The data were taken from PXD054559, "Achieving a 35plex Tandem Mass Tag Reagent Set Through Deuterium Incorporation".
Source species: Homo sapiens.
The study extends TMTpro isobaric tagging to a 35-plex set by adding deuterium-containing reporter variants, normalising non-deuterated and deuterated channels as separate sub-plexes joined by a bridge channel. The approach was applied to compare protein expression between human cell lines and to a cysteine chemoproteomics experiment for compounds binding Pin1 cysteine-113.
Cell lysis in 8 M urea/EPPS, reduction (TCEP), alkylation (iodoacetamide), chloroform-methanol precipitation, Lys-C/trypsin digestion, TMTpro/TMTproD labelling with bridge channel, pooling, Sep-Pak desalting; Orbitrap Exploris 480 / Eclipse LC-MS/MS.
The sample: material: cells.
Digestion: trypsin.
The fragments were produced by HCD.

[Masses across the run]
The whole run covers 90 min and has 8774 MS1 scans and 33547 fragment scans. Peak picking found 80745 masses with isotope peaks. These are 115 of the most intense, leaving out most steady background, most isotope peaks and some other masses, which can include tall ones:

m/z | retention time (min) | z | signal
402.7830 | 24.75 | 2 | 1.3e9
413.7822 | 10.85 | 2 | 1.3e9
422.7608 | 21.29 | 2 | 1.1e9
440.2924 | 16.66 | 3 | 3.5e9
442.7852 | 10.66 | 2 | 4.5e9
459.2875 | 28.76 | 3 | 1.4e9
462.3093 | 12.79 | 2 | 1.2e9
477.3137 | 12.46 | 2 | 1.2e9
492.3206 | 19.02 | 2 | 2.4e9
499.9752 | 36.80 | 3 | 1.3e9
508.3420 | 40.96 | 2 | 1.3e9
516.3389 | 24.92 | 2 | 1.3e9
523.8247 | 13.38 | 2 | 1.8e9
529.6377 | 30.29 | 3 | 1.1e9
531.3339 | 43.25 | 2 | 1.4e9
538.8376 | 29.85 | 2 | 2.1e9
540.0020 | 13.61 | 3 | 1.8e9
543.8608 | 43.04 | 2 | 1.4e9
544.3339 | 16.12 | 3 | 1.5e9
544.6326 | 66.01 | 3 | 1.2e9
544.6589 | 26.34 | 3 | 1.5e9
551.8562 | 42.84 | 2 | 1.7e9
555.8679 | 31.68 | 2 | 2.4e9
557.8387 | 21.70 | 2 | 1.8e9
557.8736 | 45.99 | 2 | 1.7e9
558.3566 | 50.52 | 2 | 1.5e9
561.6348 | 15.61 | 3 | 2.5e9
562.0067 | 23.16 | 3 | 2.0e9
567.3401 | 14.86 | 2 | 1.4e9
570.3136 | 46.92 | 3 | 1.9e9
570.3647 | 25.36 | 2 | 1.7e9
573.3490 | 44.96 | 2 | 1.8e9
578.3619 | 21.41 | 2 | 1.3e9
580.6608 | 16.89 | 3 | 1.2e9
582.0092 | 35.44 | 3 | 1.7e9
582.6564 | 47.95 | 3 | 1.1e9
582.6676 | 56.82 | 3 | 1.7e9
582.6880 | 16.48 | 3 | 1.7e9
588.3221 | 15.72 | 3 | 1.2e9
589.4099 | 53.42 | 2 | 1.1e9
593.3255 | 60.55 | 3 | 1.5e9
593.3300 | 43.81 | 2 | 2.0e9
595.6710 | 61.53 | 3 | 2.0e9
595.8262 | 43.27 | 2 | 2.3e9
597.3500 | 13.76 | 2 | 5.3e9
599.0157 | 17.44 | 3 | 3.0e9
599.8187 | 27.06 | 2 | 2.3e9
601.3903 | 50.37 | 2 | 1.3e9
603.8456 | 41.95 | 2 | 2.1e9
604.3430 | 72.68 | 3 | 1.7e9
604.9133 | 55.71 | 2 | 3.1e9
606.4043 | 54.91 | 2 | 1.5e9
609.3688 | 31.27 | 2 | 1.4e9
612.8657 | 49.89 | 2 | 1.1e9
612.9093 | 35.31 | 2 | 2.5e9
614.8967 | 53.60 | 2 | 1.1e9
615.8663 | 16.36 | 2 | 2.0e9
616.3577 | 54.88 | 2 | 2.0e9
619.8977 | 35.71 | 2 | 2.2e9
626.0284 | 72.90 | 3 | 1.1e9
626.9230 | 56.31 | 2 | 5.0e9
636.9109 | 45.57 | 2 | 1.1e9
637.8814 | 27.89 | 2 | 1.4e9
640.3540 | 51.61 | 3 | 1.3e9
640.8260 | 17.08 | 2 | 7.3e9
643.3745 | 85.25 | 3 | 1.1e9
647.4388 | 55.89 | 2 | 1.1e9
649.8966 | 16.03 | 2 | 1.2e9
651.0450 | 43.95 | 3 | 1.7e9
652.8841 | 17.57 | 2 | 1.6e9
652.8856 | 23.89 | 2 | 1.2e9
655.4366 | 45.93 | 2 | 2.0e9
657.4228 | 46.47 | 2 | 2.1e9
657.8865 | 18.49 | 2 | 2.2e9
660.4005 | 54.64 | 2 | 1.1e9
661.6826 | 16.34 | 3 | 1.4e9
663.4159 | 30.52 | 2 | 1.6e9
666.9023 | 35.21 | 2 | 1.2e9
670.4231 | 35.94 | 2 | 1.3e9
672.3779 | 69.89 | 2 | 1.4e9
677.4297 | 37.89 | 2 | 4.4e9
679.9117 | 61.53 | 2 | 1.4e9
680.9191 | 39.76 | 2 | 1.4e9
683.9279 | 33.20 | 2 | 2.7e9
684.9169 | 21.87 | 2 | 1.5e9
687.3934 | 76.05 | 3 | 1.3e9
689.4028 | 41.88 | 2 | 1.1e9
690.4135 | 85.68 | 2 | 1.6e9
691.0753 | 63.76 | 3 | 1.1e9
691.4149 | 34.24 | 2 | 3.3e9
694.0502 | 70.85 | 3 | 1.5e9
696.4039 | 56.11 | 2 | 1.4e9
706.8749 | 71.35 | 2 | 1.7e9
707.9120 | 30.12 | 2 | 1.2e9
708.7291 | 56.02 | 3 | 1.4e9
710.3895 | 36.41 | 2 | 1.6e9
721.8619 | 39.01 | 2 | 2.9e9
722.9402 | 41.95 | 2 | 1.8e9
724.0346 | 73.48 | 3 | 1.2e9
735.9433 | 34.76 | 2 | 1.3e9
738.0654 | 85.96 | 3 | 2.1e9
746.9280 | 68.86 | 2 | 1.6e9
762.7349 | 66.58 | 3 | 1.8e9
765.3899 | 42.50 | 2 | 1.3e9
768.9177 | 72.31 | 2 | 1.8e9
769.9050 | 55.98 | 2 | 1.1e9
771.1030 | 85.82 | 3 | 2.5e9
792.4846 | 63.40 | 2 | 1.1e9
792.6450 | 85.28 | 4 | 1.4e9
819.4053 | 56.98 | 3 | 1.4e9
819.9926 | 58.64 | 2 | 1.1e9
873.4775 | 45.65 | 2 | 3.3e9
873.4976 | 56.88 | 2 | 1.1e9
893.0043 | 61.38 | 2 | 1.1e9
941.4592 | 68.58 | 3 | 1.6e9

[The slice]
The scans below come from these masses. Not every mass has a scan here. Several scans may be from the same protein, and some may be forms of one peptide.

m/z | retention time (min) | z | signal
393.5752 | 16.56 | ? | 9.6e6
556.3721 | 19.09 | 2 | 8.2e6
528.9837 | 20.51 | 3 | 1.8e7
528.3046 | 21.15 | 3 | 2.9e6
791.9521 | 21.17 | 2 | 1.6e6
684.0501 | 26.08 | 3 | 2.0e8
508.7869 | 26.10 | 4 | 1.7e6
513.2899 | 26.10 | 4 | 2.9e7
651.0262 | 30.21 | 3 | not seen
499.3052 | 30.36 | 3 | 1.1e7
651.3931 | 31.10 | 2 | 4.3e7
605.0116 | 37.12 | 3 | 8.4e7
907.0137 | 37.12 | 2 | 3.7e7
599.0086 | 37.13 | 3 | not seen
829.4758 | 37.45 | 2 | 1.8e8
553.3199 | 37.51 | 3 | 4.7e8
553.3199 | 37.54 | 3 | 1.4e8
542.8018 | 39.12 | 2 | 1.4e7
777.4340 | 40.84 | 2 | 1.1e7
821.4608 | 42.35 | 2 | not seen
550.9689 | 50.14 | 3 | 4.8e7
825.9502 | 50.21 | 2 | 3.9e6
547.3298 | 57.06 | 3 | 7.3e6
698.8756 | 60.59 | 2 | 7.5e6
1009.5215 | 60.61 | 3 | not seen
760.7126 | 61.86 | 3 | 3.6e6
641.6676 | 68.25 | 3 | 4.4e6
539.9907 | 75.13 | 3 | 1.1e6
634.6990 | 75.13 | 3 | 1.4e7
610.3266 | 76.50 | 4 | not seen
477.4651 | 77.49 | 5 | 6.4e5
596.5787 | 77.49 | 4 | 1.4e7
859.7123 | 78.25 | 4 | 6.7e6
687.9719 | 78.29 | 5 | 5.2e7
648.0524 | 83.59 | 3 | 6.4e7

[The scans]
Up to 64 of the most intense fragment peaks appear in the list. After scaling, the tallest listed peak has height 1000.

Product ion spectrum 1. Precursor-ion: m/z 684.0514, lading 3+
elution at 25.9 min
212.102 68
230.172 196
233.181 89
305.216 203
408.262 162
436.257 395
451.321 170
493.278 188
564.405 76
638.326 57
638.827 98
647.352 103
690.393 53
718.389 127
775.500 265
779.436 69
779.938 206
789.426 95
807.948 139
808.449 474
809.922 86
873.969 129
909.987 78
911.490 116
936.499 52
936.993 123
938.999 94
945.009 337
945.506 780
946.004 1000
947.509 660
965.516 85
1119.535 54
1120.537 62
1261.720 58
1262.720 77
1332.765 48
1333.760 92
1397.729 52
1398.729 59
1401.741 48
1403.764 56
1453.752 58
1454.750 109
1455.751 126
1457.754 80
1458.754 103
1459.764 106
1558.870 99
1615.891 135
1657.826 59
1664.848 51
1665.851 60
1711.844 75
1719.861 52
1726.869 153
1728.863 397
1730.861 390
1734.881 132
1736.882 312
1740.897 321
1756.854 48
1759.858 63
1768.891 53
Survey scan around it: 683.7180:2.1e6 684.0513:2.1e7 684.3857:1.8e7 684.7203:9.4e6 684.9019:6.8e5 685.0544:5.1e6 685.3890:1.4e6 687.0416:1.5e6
First choice: (tmtpro)-MGPGAASGGERPNLK(tmtpro)
Confidence: 0.99
Source protein: Ras-related protein Rab-1B (RAB1B, Q9H0U4) (or a close relative)
Peak assignments:
mz,ion
436.26,b1
775.50,y4
305.22,cleaved tag
493.28,b2
451.32,y1
408.26,a1
807.95,y14^2+
718.39,b5
647.35,b4
789.43,b6
1262.72,y9 13C
564.41,y2
779.44,y13^2+
1120.54,b10 13C
1261.72,y9
638.33,b11^2+
1119.54,b10
690.39,a5
1332.77,y10

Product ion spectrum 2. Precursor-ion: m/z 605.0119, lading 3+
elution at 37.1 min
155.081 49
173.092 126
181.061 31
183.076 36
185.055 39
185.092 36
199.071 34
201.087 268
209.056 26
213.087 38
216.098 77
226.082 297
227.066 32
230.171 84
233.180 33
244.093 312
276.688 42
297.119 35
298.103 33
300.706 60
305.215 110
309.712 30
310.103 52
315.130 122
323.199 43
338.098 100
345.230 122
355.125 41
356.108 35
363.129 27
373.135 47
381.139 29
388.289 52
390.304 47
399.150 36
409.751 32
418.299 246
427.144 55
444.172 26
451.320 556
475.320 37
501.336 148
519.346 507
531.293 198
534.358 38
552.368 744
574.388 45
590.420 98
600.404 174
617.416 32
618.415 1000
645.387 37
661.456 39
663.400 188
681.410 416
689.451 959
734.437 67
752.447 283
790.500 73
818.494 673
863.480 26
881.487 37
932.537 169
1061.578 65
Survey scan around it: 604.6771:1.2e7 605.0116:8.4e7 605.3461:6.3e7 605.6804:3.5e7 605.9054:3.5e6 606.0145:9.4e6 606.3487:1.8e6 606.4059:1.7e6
First choice: (tmtpro)-LTVAENEAETK(tmtpro)
Confidence: 0.99
Source protein: Bifunctional glutamate/proline--tRNA ligase (EPRS1, P07814)
Peak assignments:
mz,ion
618.42,b3
689.45,b4
552.37,y2
818.49,b5
451.32,y1
519.35,b2
681.41,y3
244.09,internal EN
226.08,internal EN-H2O
752.45,y4
201.09,internal AE
418.30,b1
663.40,y3-H2O
600.40,b3-H2O
932.54,b6
501.34,b2-H2O
173.09,internal AE-CO
315.13,internal AEN
305.22,cleaved tag
590.42,a3
216.10,internal EN-CO
790.50,a5
734.44,y4-H2O
1061.58,b7
373.14,internal ENE
390.30,a1
276.69,y2^2+
355.13,internal ENE-H2O
661.46,a4
534.36,y2-H2O
881.49,y5
183.08,internal AE-H2O
297.12,internal AEN-H2O
444.17,internal AENE
863.48,y5-H2O

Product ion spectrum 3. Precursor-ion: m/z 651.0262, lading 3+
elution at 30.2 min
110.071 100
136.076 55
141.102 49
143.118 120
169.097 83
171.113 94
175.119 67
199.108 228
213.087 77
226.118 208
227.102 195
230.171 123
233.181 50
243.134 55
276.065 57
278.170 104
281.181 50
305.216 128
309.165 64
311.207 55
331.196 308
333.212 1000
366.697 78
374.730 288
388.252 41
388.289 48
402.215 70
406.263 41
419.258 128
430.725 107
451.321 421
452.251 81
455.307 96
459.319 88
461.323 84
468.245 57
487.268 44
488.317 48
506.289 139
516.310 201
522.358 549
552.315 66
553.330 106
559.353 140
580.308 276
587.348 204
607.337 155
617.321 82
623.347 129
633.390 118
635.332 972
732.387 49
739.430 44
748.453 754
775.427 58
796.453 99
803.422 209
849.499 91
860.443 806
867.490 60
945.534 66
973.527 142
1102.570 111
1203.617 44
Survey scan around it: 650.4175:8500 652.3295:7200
First choice: (tmtpro)-NSEPAGLETPEAK(tmtpro)
Confidence: 0.99
Source protein: Bifunctional glutamate/proline--tRNA ligase (EPRS1, P07814)
Peak assignments:
mz,ion
635.33,b3
860.44,b6
748.45,y4
522.36,y2
451.32,y1
374.73,y4^2+
199.11,internal TP
803.42,b5
226.12,internal PAG
227.10,internal EP
607.34,a3
973.53,b7
506.29,b2
419.26,b1
305.22,cleaved tag
143.12,internal GL-CO
633.39,y3-H2O
1102.57,b8
171.11,internal GL
849.50,y5
169.10,internal PA
617.32,b3-H2O
945.53,a7
775.43,a5
468.25,internal PAGLE
243.13,internal LE
141.10,internal PA-CO
732.39,b4
1203.62,b9

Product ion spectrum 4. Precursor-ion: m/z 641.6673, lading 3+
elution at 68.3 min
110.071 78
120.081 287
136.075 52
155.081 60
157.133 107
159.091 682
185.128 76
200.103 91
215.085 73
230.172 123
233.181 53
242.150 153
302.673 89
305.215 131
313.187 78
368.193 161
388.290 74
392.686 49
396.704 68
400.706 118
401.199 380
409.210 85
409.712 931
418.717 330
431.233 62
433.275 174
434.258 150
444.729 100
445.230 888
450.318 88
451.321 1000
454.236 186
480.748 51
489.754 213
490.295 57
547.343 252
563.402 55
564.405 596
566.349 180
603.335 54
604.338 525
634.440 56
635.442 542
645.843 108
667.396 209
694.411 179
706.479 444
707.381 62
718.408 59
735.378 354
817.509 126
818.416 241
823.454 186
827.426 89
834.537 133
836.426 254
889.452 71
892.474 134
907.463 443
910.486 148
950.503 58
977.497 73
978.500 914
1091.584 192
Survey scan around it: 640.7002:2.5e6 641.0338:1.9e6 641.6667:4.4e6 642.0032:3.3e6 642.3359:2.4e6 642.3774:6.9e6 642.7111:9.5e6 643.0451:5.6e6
First choice: (tmtpro)-ELFESWC(cam)TDK(tmtpro)
Confidence: 0.99
Source protein: Cleavage and polyadenylation specificity factor subunit 3 (CPSF3, Q9UKF6)
Peak assignments:
mz,ion
451.32,y1
159.09,imm(W)
120.08,imm(F)
547.34,b2
667.40,y3
823.45,b4
566.35,y2
694.41,b3
434.26,b1
910.49,b5
892.47,b5-H2O
305.22,cleaved tag
827.43,y4

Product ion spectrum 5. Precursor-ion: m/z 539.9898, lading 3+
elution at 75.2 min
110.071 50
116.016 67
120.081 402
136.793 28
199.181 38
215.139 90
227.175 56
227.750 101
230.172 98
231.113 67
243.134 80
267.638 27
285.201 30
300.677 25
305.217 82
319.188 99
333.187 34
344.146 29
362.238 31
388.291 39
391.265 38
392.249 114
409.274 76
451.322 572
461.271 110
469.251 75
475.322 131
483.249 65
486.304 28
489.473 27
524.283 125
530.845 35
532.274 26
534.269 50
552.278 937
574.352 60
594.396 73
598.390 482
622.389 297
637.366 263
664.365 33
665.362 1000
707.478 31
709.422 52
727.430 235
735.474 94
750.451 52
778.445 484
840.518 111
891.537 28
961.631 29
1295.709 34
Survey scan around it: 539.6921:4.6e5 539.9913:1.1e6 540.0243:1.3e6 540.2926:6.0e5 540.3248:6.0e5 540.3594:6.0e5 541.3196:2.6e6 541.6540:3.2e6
First choice: (tmtpro)-SC(cam)IILEFK(tmtpro)
Confidence: 0.99
Source protein: Cleavage and polyadenylation specificity factor subunit 3 (CPSF3, Q9UKF6)
Peak assignments:
mz,ion
665.36,b3
552.28,b2
451.32,y1
778.45,b4
598.39,y2
120.08,imm(F)
637.37,a3
727.43,y3
524.28,a2
392.25,b1
840.52,y4
215.14,internal LE-CO
305.22,cleaved tag
243.13,internal LE
227.18,internal II
750.45,a4
709.42,y3-H2O
534.27,b2-H2O
199.18,internal II-CO
891.54,b5

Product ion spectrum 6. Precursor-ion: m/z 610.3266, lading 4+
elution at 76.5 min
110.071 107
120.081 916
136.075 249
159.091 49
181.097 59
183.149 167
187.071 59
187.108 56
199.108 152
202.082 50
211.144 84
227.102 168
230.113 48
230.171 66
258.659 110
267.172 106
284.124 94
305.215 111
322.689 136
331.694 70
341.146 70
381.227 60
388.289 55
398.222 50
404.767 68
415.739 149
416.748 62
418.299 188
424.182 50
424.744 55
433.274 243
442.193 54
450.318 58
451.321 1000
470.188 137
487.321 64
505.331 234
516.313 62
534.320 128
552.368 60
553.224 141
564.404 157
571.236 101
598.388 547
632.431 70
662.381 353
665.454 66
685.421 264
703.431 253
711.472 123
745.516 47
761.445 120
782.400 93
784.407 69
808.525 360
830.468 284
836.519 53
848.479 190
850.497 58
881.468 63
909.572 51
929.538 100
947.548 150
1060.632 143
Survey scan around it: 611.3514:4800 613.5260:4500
First choice: (tmtpro)-ISPTFADAYSNMGNTLK(tmtpro)
Confidence: 0.99
Source protein: UDP-N-acetylglucosamine--peptide N-acetylglucosaminyltransferase 110 kDa subunit (OGT, O15294)
Peak assignments:
mz,ion
451.32,y1
120.08,imm(F)
685.42,b4-H2O
703.43,b4
136.08,imm(Y)
505.33,b2
418.30,b1
564.40,y2
305.22,cleaved tag
665.45,y3
487.32,b2-H2O
850.50,b5
836.52,y5

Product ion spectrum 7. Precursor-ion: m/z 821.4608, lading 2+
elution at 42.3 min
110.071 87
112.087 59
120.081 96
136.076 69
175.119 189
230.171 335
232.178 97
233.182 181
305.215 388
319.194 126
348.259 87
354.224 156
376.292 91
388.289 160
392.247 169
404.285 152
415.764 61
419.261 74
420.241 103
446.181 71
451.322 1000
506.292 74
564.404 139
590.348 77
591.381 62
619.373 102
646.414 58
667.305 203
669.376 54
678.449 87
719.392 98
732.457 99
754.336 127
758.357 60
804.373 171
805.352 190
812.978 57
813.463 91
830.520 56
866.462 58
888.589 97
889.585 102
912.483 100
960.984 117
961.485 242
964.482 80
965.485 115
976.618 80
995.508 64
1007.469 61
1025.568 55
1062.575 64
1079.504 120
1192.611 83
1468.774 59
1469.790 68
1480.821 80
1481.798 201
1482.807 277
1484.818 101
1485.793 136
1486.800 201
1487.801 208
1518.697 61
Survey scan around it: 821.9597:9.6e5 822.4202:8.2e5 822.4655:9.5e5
First choice: (tmtpro)-SC(cam)DSPLNLK(tmtpro)
Confidence: 0.99
Source protein: Zinc finger protein 687 (ZNF687, Q8N1G0)
Peak assignments:
mz,ion
451.32,y1
305.22,cleaved tag
667.31,b3
392.25,b1
564.40,y2
754.34,b4
889.59,y5 13C
888.59,y5
678.45,y3
964.48,b6

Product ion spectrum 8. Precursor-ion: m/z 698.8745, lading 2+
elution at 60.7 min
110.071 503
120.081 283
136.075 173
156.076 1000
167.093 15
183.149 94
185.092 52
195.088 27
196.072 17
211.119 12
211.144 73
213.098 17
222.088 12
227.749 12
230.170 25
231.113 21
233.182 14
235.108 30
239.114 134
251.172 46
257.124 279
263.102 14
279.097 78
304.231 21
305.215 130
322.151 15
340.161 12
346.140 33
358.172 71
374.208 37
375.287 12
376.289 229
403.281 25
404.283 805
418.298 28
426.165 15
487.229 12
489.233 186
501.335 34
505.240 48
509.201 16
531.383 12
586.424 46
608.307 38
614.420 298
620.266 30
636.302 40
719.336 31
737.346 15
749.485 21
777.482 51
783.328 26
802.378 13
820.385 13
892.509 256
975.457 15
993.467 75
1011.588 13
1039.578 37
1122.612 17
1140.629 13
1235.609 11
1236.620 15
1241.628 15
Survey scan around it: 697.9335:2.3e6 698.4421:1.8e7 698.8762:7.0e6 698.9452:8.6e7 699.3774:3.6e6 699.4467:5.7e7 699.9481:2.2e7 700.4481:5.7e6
First choice: (tmtpro)-VPIYDFTTH
Confidence: 0.99
Source protein: Uridine-cytidine kinase-like 1 (UCKL1, Q9NWZ5)
Peak assignments:
mz,ion
156.08,y1
404.28,b1
110.07,imm(H)
614.42,b3
120.08,imm(F)
257.12,y2
892.51,b5
376.29,a1
489.23,internal PIYD
136.08,imm(Y)
239.11,y2-H2O
305.22,cleaved tag
183.15,internal PI-CO
279.10,internal YD
993.47,y8
211.14,internal PI
358.17,y3
777.48,b4
505.24,y4
586.42,a3
636.30,internal PIYDF
374.21,internal PIY
1039.58,b6
501.34,b2
235.11,internal DF-CO
620.27,y5
783.33,y6
749.49,a4
1122.61,b7-H2O
737.35,internal PIYDFT
975.46,y8-H2O
426.17,internal YDF
263.10,internal DF
1011.59,a6
1140.63,b7
487.23,y4-H2O
340.16,y3-H2O

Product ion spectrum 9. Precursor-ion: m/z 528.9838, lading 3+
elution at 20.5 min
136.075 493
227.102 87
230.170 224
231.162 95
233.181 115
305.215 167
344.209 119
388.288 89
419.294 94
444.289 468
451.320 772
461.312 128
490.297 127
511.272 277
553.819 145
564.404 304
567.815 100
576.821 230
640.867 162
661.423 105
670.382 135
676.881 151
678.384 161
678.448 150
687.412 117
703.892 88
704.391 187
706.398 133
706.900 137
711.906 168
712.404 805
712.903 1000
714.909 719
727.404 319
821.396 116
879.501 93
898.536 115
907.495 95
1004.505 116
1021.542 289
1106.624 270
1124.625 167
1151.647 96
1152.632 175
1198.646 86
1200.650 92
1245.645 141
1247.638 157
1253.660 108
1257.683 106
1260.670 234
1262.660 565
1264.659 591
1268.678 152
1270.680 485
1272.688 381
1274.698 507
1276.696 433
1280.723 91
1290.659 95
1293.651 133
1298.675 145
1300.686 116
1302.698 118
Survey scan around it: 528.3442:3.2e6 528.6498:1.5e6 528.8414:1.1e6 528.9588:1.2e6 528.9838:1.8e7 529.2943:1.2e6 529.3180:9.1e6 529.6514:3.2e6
First choice: (tmtpro)-RPEGYNLK(tmtpro)
Confidence: 0.98
Source protein: Serine/threonine-protein phosphatase 2A 55 kDa regulatory subunit B alpha isoform (PPP2R2A, P63151) (or a close relative)
Peak assignments:
mz,ion
451.32,y1
136.08,imm(Y)
727.40,b4-NH3
564.40,y2
1021.54,b6
511.27,b6^2+
1106.62,y7-H2O
1124.63,y7
305.22,cleaved tag
678.45,y3
670.38,b3-NH3
461.31,b1
344.21,b3^2+
687.41,b3
1004.51,b6-NH3
898.54,y5
661.42,y3-NH3
567.82,b7^2+
231.16,b1^2+
907.50,b5
879.50,a5

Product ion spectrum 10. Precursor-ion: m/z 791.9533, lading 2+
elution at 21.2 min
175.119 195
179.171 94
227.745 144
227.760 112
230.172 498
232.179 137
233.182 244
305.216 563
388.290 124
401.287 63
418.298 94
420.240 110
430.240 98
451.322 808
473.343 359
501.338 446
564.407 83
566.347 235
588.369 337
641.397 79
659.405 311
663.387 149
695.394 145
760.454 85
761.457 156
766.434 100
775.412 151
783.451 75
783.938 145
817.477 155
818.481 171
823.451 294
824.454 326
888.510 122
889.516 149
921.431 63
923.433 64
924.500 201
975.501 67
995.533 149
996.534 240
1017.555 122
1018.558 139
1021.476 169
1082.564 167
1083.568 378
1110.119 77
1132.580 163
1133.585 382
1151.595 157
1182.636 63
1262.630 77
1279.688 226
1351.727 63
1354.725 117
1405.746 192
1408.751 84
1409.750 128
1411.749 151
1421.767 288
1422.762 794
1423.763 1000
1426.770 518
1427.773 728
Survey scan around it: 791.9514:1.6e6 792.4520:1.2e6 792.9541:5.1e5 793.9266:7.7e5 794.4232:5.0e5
First choice: (tmtpro)-PVSATGAEDK(tmtpro)
Confidence: 0.99
Source protein: Bifunctional glutamate/proline--tRNA ligase (EPRS1, P07814)
Peak assignments:
mz,ion
451.32,y1
305.22,cleaved tag
501.34,b2
473.34,a2
588.37,b3
659.41,b4
823.45,y5
566.35,y2
924.50,y6
1082.56,y8
1132.58,b9
817.48,b6
995.53,y7
695.39,y3
1018.56,b8 13C
1017.56,b8
888.51,b7
766.43,y4
760.45,b5
641.40,b4-H2O
783.45,precursor-NH3^2+

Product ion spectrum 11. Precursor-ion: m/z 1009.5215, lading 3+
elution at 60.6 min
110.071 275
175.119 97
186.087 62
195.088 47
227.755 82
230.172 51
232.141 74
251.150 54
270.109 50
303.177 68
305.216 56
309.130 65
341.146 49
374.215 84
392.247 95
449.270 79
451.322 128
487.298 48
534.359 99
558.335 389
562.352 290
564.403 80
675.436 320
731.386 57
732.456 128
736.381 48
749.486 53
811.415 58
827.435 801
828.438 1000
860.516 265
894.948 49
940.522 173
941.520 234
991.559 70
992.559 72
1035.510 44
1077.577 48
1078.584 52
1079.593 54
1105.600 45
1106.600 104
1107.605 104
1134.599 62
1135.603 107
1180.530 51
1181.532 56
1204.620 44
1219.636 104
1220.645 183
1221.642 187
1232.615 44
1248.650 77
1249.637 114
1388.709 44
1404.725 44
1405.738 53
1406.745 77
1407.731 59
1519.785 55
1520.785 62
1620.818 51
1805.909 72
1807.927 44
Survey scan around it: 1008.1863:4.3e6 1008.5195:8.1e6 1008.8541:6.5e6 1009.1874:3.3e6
First choice: no reliable match

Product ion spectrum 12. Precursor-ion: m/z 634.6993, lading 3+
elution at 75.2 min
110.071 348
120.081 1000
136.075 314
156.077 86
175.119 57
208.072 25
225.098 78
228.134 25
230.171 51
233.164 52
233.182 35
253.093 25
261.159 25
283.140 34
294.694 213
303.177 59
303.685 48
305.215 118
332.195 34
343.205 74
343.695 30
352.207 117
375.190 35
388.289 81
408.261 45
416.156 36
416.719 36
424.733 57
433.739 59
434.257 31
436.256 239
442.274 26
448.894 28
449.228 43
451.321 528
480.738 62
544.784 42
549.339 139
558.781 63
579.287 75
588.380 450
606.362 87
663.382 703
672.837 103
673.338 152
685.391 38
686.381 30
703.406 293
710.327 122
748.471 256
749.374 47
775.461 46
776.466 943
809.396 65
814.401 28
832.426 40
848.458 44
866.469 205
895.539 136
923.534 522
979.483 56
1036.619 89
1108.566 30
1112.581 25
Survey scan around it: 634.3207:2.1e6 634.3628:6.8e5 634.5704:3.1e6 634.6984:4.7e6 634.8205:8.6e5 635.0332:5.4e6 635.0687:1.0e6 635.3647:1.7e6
First choice: (tmtpro)-MIGGLFIYN(deam)HK(tmtpro)
Confidence: 0.99
Source protein: AP-2 complex subunit mu (AP2M1, Q96CW1)
Peak assignments:
mz,ion
120.08,imm(F)
776.47,b5
663.38,b4
451.32,y1
923.53,b6
588.38,y2
110.07,imm(H)
136.08,imm(Y)
703.41,y3
748.47,a5
436.26,b1
294.69,y2^2+
866.47,y4
549.34,b2
895.54,a6
305.22,cleaved tag
352.21,y3^2+
1036.62,b7
606.36,b3
225.10,internal N(deam)H-CO
433.74,y4^2+
233.16,internal LF-CO
408.26,a1
848.46,y4-H2O
685.39,y3-H2O
416.16,internal YN(deam)H
343.70,y3-NH3^2+
686.38,y3-NH3
253.09,internal N(deam)H
228.13,internal IGG
261.16,internal LF

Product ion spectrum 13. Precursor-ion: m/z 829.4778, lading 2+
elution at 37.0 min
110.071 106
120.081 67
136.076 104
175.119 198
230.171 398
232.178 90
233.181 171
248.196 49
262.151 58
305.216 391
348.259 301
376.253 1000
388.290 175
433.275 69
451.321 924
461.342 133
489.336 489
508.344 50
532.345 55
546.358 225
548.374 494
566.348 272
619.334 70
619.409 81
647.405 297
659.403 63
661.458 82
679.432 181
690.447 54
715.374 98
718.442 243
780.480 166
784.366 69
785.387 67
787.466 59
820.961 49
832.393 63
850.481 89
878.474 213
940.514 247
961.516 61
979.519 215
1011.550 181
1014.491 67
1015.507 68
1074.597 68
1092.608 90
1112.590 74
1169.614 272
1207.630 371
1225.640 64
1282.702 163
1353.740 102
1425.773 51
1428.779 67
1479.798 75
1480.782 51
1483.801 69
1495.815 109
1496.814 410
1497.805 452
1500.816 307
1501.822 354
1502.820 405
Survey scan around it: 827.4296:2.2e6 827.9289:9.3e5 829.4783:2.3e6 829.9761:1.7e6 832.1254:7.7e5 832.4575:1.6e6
First choice: (tmtpro)-AIGTAC(cam)TLDK(tmtpro)
Confidence: 0.99
Source protein: C2 domain-containing protein 5 (C2CD5, Q86YS7)
Peak assignments:
mz,ion
376.25,b1
451.32,y1
489.34,b2
305.22,cleaved tag
1207.63,b9
348.26,a1
647.41,b4
1169.61,y8
566.35,y2
940.51,y5
718.44,b5
546.36,b3
979.52,b7
878.47,b6
679.43,y3
1011.55,y6
780.48,y4
1282.70,y9
461.34,a2
1092.61,b8
850.48,a6
619.41,a4
1112.59,y7
1074.60,b8-H2O
961.52,b7-H2O
690.45,a5
820.96,precursor-NH3^2+

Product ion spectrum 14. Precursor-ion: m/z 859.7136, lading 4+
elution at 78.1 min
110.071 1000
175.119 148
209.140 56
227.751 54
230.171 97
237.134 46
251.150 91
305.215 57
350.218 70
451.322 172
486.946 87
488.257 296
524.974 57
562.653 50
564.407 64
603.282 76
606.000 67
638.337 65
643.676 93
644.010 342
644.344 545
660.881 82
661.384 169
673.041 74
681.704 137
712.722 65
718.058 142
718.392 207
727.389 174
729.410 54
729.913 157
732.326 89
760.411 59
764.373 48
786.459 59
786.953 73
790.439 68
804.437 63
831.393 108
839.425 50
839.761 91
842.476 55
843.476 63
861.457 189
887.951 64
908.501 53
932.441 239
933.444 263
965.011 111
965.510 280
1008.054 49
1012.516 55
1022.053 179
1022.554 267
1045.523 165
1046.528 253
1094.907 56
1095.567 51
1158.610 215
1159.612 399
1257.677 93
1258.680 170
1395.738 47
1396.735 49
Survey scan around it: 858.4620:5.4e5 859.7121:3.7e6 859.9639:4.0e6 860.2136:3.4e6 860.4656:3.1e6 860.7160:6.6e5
First choice: (tmtpro)-GK(tmtpro)PNWEHLNEDLHVLITVEDAQNR
Confidence: 0.99
Source protein: KH domain-containing RNA-binding protein QKI (QKI, Q96PU8)
Peak assignments:
mz,ion
110.07,imm(H)
488.26,y4
933.44,y8 13C
932.44,y8
1158.61,y10
1045.52,y9
175.12,y1
965.01,b11^2+
831.39,y7
1257.68,y11
643.68,b11^3+
732.33,y6
660.88,b6^2+
603.28,y5
350.22,internal LHV
305.22,cleaved tag
729.41,b7^2+

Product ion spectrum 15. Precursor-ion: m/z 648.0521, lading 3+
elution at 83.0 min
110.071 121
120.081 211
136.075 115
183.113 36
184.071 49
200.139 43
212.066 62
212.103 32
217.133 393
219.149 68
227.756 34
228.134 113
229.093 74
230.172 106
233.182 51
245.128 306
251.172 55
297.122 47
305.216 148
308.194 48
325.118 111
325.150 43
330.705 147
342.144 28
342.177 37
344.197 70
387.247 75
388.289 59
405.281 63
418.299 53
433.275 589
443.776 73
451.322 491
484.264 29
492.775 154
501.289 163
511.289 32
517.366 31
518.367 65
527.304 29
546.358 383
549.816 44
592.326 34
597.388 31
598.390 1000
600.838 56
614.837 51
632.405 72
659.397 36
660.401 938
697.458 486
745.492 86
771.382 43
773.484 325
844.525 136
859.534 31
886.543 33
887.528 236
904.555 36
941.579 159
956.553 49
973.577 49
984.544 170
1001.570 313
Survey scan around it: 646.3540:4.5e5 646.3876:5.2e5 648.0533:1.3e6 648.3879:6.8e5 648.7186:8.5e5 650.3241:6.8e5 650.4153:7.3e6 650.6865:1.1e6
First choice: (tmtpro)-QININNPFVFK(tmtpro)
Confidence: 0.99
Source protein: Cleavage and polyadenylation specificity factor subunit 3 (CPSF3, Q9UKF6)
Peak assignments:
mz,ion
598.39,y2
660.40,b3
433.28,b1
451.32,y1
697.46,y3
217.13,internal PF-CO
546.36,b2
773.48,b4
1001.57,b6
245.13,internal PF
887.53,b5
120.08,imm(F)
984.54,b6-NH3
941.58,y5
305.22,cleaved tag
844.53,y4
228.13,internal IN
745.49,a4
229.09,internal NN
632.41,a3
344.20,internal PFV
518.37,a2
405.28,a1
973.58,a6
200.14,internal IN-CO
342.18,internal NIN
212.10,internal NP
859.53,a5

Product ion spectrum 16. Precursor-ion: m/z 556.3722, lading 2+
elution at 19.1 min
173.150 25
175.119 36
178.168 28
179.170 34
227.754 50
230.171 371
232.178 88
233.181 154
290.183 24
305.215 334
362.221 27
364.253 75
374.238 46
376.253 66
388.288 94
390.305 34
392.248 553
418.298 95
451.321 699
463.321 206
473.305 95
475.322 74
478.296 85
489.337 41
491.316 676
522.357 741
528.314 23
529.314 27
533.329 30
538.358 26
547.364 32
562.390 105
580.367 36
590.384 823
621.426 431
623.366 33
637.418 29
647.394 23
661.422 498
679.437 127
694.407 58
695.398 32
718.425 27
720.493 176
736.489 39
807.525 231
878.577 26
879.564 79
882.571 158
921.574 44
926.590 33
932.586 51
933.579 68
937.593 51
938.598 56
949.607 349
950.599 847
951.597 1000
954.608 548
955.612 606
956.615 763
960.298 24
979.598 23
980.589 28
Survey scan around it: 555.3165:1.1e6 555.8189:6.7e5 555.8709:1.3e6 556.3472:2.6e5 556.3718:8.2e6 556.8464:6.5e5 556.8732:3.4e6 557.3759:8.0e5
First choice: not identified

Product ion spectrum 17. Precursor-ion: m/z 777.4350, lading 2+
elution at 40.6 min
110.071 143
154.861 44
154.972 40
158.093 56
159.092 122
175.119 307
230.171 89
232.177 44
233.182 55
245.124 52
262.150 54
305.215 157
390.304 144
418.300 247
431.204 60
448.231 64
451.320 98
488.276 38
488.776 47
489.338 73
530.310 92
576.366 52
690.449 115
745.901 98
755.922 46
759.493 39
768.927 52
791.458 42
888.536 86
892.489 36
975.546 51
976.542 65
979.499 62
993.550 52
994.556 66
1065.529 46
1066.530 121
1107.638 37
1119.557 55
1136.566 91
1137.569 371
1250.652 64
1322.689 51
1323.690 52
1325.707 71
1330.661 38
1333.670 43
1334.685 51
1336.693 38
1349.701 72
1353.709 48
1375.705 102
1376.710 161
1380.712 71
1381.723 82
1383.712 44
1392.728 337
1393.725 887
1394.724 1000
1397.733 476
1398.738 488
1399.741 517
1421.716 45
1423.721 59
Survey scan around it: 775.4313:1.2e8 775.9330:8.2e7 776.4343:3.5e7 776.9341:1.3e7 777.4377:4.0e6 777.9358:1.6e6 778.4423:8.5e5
First choice: (tmtpro)-IASSQTTIWSR
Confidence: 0.99
Source protein: Protein FAM83D (FAM83D, Q9H4H8)
Peak assignments:
mz,ion
175.12,y1
418.30,b1
305.22,cleaved tag
390.30,a1
159.09,imm(W)
1136.57,y10
489.34,b2
448.23,y3
431.20,y3-NH3
158.09,y1-NH3
262.15,y2
576.37,b3
993.55,b7
768.93,precursor-NH3^2+
245.12,y2-NH3
975.55,b7-H2O
1065.53,y9
791.46,b5

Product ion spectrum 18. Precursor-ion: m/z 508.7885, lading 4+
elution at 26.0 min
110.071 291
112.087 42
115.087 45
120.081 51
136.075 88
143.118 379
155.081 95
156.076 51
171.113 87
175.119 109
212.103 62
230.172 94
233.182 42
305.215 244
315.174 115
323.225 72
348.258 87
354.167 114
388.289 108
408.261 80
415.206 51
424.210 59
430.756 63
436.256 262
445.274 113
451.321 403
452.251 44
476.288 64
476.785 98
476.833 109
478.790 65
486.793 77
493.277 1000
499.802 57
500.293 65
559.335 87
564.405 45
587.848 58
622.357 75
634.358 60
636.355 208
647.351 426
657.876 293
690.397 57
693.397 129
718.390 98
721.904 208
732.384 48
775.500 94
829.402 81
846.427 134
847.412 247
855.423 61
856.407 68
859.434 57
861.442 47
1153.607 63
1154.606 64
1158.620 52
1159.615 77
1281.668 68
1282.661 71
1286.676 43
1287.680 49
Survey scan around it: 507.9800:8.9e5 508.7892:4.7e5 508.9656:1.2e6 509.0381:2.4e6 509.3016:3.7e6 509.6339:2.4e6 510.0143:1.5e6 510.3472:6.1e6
Against scan 1, this peptide measures about 18.01 Da lighter. Shared peaks include that scan's b1, b2, b4, b5, y1, y2 and y4.
First choice: (tmtpro)-MGPGAAS(-h2o)GGERPNLK(tmtpro)
Confidence: 0.90
Source protein: Ras-related protein Rab-1B (RAB1B, Q9H0U4) (or a close relative)
Peak assignments:
mz,ion
493.28,b2
647.35,b4
451.32,y1
657.88,y10^2+
436.26,b1
305.22,cleaved tag
721.90,y12^2+
693.40,y11^2+
718.39,b5
155.08,internal GP
775.50,y4
559.34,y7^2+
408.26,a1
622.36,y9^2+
212.10,internal PN
587.85,y8^2+
690.40,a5
564.41,y2
112.09,imm(R-NH3)

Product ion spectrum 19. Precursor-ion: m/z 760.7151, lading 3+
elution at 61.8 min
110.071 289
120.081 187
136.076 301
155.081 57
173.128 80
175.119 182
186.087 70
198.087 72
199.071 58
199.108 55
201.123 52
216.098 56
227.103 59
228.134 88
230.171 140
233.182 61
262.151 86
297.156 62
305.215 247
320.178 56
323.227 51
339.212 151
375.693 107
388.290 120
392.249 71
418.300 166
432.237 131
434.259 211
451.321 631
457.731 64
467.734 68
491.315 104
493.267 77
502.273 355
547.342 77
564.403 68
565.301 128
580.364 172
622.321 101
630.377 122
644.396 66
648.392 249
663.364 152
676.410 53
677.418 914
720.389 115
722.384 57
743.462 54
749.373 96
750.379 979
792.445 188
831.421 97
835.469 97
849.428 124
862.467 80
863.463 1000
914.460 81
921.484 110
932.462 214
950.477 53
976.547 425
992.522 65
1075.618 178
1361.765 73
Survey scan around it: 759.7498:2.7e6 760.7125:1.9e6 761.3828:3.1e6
First choice: no reliable match

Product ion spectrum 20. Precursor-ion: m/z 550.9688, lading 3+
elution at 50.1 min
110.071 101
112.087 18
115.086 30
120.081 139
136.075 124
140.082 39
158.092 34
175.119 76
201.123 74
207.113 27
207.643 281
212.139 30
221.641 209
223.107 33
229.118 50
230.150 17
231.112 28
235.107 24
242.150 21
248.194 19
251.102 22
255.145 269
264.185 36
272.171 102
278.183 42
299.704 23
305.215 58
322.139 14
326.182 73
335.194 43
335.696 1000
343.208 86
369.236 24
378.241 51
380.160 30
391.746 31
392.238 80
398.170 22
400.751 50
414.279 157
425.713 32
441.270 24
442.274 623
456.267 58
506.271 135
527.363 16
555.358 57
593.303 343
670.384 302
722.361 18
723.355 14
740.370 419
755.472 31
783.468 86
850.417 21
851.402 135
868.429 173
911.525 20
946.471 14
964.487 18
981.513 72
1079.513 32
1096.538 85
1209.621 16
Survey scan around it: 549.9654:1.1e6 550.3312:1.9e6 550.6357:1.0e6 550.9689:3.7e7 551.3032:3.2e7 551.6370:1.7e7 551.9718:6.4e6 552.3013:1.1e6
First choice: (tmtpro)-HIDLQFSYAPR
Confidence: 0.99
Source protein: E3 ubiquitin-protein ligase ZNF598 (ZNF598, Q86UK7)
Peak assignments:
mz,ion
335.70,b3^2+
442.27,b1
740.37,y6
593.30,y5
670.38,b3
255.15,y2-NH3
221.64,b1^2+
868.43,y7
414.28,a1
120.08,imm(F)
851.40,y7-NH3
506.27,y4
136.08,imm(Y)
272.17,y2
110.07,imm(H)
343.21,y3
783.47,b4
1096.54,y9
392.24,b4^2+
175.12,y1
201.12,internal ID-CO
326.18,y3-NH3
981.51,y8
456.27,b5^2+
305.22,cleaved tag
555.36,b2
229.12,internal ID
278.18,b2^2+
158.09,y1-NH3
223.11,internal SY-CO
425.71,y7-H2O^2+
1079.51,y9-NH3
755.47,a4
380.16,internal FSY-H2O
207.11,internal FS-CO
235.11,internal FS
251.10,internal SY
398.17,internal FSY
242.15,internal LQ
850.42,y7-H2O
911.53,b5
722.36,y6-H2O
112.09,imm(R-NH3)
964.49,y8-NH3
1209.62,y10
527.36,a2
322.14,internal SYA

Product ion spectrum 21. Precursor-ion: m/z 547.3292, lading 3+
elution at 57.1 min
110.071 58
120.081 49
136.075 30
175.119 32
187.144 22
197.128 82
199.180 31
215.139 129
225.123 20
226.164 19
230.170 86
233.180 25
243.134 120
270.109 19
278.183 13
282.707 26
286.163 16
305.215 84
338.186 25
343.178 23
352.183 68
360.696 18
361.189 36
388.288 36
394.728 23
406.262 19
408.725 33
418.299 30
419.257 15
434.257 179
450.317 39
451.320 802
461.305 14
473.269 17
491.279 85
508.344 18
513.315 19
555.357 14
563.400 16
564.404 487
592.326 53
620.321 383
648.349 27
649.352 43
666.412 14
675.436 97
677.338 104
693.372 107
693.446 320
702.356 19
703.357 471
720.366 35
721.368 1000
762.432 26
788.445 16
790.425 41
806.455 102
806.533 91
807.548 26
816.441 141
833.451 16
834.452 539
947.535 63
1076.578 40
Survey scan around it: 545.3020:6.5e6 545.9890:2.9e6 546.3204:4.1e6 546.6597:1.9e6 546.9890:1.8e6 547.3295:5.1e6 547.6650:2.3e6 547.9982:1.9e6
First choice: (tmtpro)-EGETIIELK(tmtpro)
Confidence: 0.99
Source protein: Leukocyte surface antigen CD47 (CD47, Q08722)
Peak assignments:
mz,ion
721.37,b4
451.32,y1
834.45,b5
564.40,y2
703.36,b4-H2O
620.32,b3
693.45,y3
434.26,b1
816.44,b5-H2O
215.14,internal TI
243.13,internal IE
693.37,a4
806.46,a5
675.44,y3-H2O
806.53,y4
491.28,b2
305.22,cleaved tag
197.13,internal TI-H2O
947.54,b6
592.33,a3
1076.58,b7
282.71,y2^2+
187.14,internal TI-CO
225.12,internal IE-H2O
226.16,y1^2+
406.26,a1
473.27,b2-H2O

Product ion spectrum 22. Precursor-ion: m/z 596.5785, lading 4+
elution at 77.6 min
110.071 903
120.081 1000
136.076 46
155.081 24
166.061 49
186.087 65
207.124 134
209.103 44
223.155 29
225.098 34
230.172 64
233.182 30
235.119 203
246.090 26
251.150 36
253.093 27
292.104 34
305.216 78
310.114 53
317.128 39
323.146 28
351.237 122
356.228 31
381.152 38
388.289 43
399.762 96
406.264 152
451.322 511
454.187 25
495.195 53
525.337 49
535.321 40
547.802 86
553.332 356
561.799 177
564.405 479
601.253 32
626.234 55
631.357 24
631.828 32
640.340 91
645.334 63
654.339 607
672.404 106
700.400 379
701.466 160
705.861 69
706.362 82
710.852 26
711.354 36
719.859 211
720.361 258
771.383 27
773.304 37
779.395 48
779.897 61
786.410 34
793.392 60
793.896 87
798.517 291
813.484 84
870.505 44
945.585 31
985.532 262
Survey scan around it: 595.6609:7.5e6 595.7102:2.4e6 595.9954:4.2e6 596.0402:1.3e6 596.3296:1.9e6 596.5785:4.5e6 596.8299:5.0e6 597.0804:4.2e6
First choice: (tmtpro)-TFFIGDHANMFPHLK(tmtpro)
Confidence: 0.99
Source protein: UDP-N-acetylglucosamine--peptide N-acetylglucosaminyltransferase 110 kDa subunit (OGT, O15294)
Peak assignments:
mz,ion
120.08,imm(F)
110.07,imm(H)
654.34,b9^2+
451.32,y1
564.41,y2
700.40,b3
553.33,b2
798.52,y4
985.53,b6
720.36,b10^2+ 13C
719.86,b10^2+
235.12,internal PH
561.80,b7^2+
701.47,y3
406.26,b1
207.12,internal PH-CO
351.24,y3^2+
672.40,a3
399.76,y4^2+
793.90,b11^2+ 13C
813.48,b4
305.22,cleaved tag
186.09,internal AN
645.33,b9-H2O^2+
793.39,b11^2+
310.11,internal GDH
525.34,a2
870.51,b5
209.10,internal HA
535.32,b2-H2O
317.13,internal ANM
381.15,internal GDHA
251.15,internal HL
711.35,b10-NH3^2+
225.10,internal DH-CO
945.59,y5
223.16,internal HL-CO
323.15,internal HAN
253.09,internal DH
246.09,internal NM
710.85,b10-H2O^2+
454.19,internal HANM
631.36,y8^2+

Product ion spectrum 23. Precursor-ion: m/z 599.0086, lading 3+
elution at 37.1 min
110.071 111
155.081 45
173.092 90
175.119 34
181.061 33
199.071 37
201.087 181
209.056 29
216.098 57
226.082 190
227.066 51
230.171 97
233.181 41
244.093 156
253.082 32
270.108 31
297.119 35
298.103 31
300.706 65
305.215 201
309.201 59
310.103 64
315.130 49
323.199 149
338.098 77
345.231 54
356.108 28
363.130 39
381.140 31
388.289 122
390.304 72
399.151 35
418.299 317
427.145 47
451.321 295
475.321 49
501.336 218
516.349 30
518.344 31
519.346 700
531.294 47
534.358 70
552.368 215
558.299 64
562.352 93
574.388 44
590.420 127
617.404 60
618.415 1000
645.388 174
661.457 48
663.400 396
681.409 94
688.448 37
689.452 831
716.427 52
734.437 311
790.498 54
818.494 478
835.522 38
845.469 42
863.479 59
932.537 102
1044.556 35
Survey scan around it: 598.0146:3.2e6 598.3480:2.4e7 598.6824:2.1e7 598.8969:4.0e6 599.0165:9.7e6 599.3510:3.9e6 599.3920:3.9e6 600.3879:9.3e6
First choice: no reliable match

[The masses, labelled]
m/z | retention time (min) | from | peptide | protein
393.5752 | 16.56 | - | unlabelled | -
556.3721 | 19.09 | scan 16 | unlabelled | -
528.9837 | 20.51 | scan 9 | (tmtpro)-RPEGYNLK(tmtpro) | PPP2R2A (or a close relative)
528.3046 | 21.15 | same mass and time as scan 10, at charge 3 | (tmtpro)-PVSATGAEDK(tmtpro) | EPRS1
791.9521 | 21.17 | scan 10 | (tmtpro)-PVSATGAEDK(tmtpro) | EPRS1
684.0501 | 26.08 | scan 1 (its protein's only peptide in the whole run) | (tmtpro)-MGPGAASGGERPNLK(tmtpro) | RAB1B (or a close relative) (rests on one peptide)
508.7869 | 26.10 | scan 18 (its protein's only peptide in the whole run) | (tmtpro)-MGPGAAS(-h2o)GGERPNLK(tmtpro) | RAB1B (or a close relative) (rests on one peptide)
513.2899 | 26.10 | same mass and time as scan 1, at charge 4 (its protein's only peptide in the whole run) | (tmtpro)-MGPGAASGGERPNLK(tmtpro) | RAB1B (or a close relative) (rests on one peptide)
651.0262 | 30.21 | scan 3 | (tmtpro)-NSEPAGLETPEAK(tmtpro) | EPRS1
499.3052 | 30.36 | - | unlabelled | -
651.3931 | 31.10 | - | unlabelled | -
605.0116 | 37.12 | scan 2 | (tmtpro)-LTVAENEAETK(tmtpro) | EPRS1
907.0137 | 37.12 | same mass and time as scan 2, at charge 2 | (tmtpro)-LTVAENEAETK(tmtpro) | EPRS1
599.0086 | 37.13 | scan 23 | unlabelled | -
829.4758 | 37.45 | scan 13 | (tmtpro)-AIGTAC(cam)TLDK(tmtpro) | C2CD5
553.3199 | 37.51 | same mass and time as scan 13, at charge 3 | (tmtpro)-AIGTAC(cam)TLDK(tmtpro) | C2CD5
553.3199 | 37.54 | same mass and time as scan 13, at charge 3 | (tmtpro)-AIGTAC(cam)TLDK(tmtpro) | C2CD5
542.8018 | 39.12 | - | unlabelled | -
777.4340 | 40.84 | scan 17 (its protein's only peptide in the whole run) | (tmtpro)-IASSQTTIWSR | FAM83D (rests on one peptide)
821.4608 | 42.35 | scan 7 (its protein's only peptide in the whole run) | (tmtpro)-SC(cam)DSPLNLK(tmtpro) | ZNF687 (rests on one peptide)
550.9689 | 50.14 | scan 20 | (tmtpro)-HIDLQFSYAPR | ZNF598
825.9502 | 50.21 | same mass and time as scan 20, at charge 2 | (tmtpro)-HIDLQFSYAPR | ZNF598
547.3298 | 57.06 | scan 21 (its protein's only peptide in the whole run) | (tmtpro)-EGETIIELK(tmtpro) | CD47 (rests on one peptide)
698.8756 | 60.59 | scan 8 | (tmtpro)-VPIYDFTTH | UCKL1
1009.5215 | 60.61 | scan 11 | unlabelled | -
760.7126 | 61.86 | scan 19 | unlabelled | -
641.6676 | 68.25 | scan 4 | (tmtpro)-ELFESWC(cam)TDK(tmtpro) | CPSF3
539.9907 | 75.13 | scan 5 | (tmtpro)-SC(cam)IILEFK(tmtpro) | CPSF3
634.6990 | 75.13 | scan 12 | (tmtpro)-MIGGLFIYN(deam)HK(tmtpro) | AP2M1
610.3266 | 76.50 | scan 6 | (tmtpro)-ISPTFADAYSNMGNTLK(tmtpro) | OGT
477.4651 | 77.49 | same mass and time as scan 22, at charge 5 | (tmtpro)-TFFIGDHANMFPHLK(tmtpro) | OGT
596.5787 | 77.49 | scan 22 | (tmtpro)-TFFIGDHANMFPHLK(tmtpro) | OGT
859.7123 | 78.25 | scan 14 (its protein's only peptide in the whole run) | (tmtpro)-GK(tmtpro)PNWEHLNEDLHVLITVEDAQNR | QKI (rests on one peptide)
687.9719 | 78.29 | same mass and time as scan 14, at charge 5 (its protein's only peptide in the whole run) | (tmtpro)-GK(tmtpro)PNWEHLNEDLHVLITVEDAQNR | QKI (rests on one peptide)
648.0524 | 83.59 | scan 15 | (tmtpro)-QININNPFVFK(tmtpro) | CPSF3

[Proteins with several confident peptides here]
- Scans 2, 3 and 10: 3 peptides of Bifunctional glutamate/proline--tRNA ligase (EPRS1, P07814). These scans cover residues 890-902, 952-961 and 1390-1400 of its 1512 residues.
- Scans 4, 5 and 15: 3 peptides of Cleavage and polyadenylation specificity factor subunit 3 (CPSF3, Q9UKF6). These scans cover residues 26-33, 296-306 and 339-348 of its 684 residues.
- Scans 6 and 22: 2 peptides of UDP-N-acetylglucosamine--peptide N-acetylglucosaminyltransferase 110 kDa subunit (OGT, O15294). These scans cover residues 390-406 and 702-716 of its 1046 residues.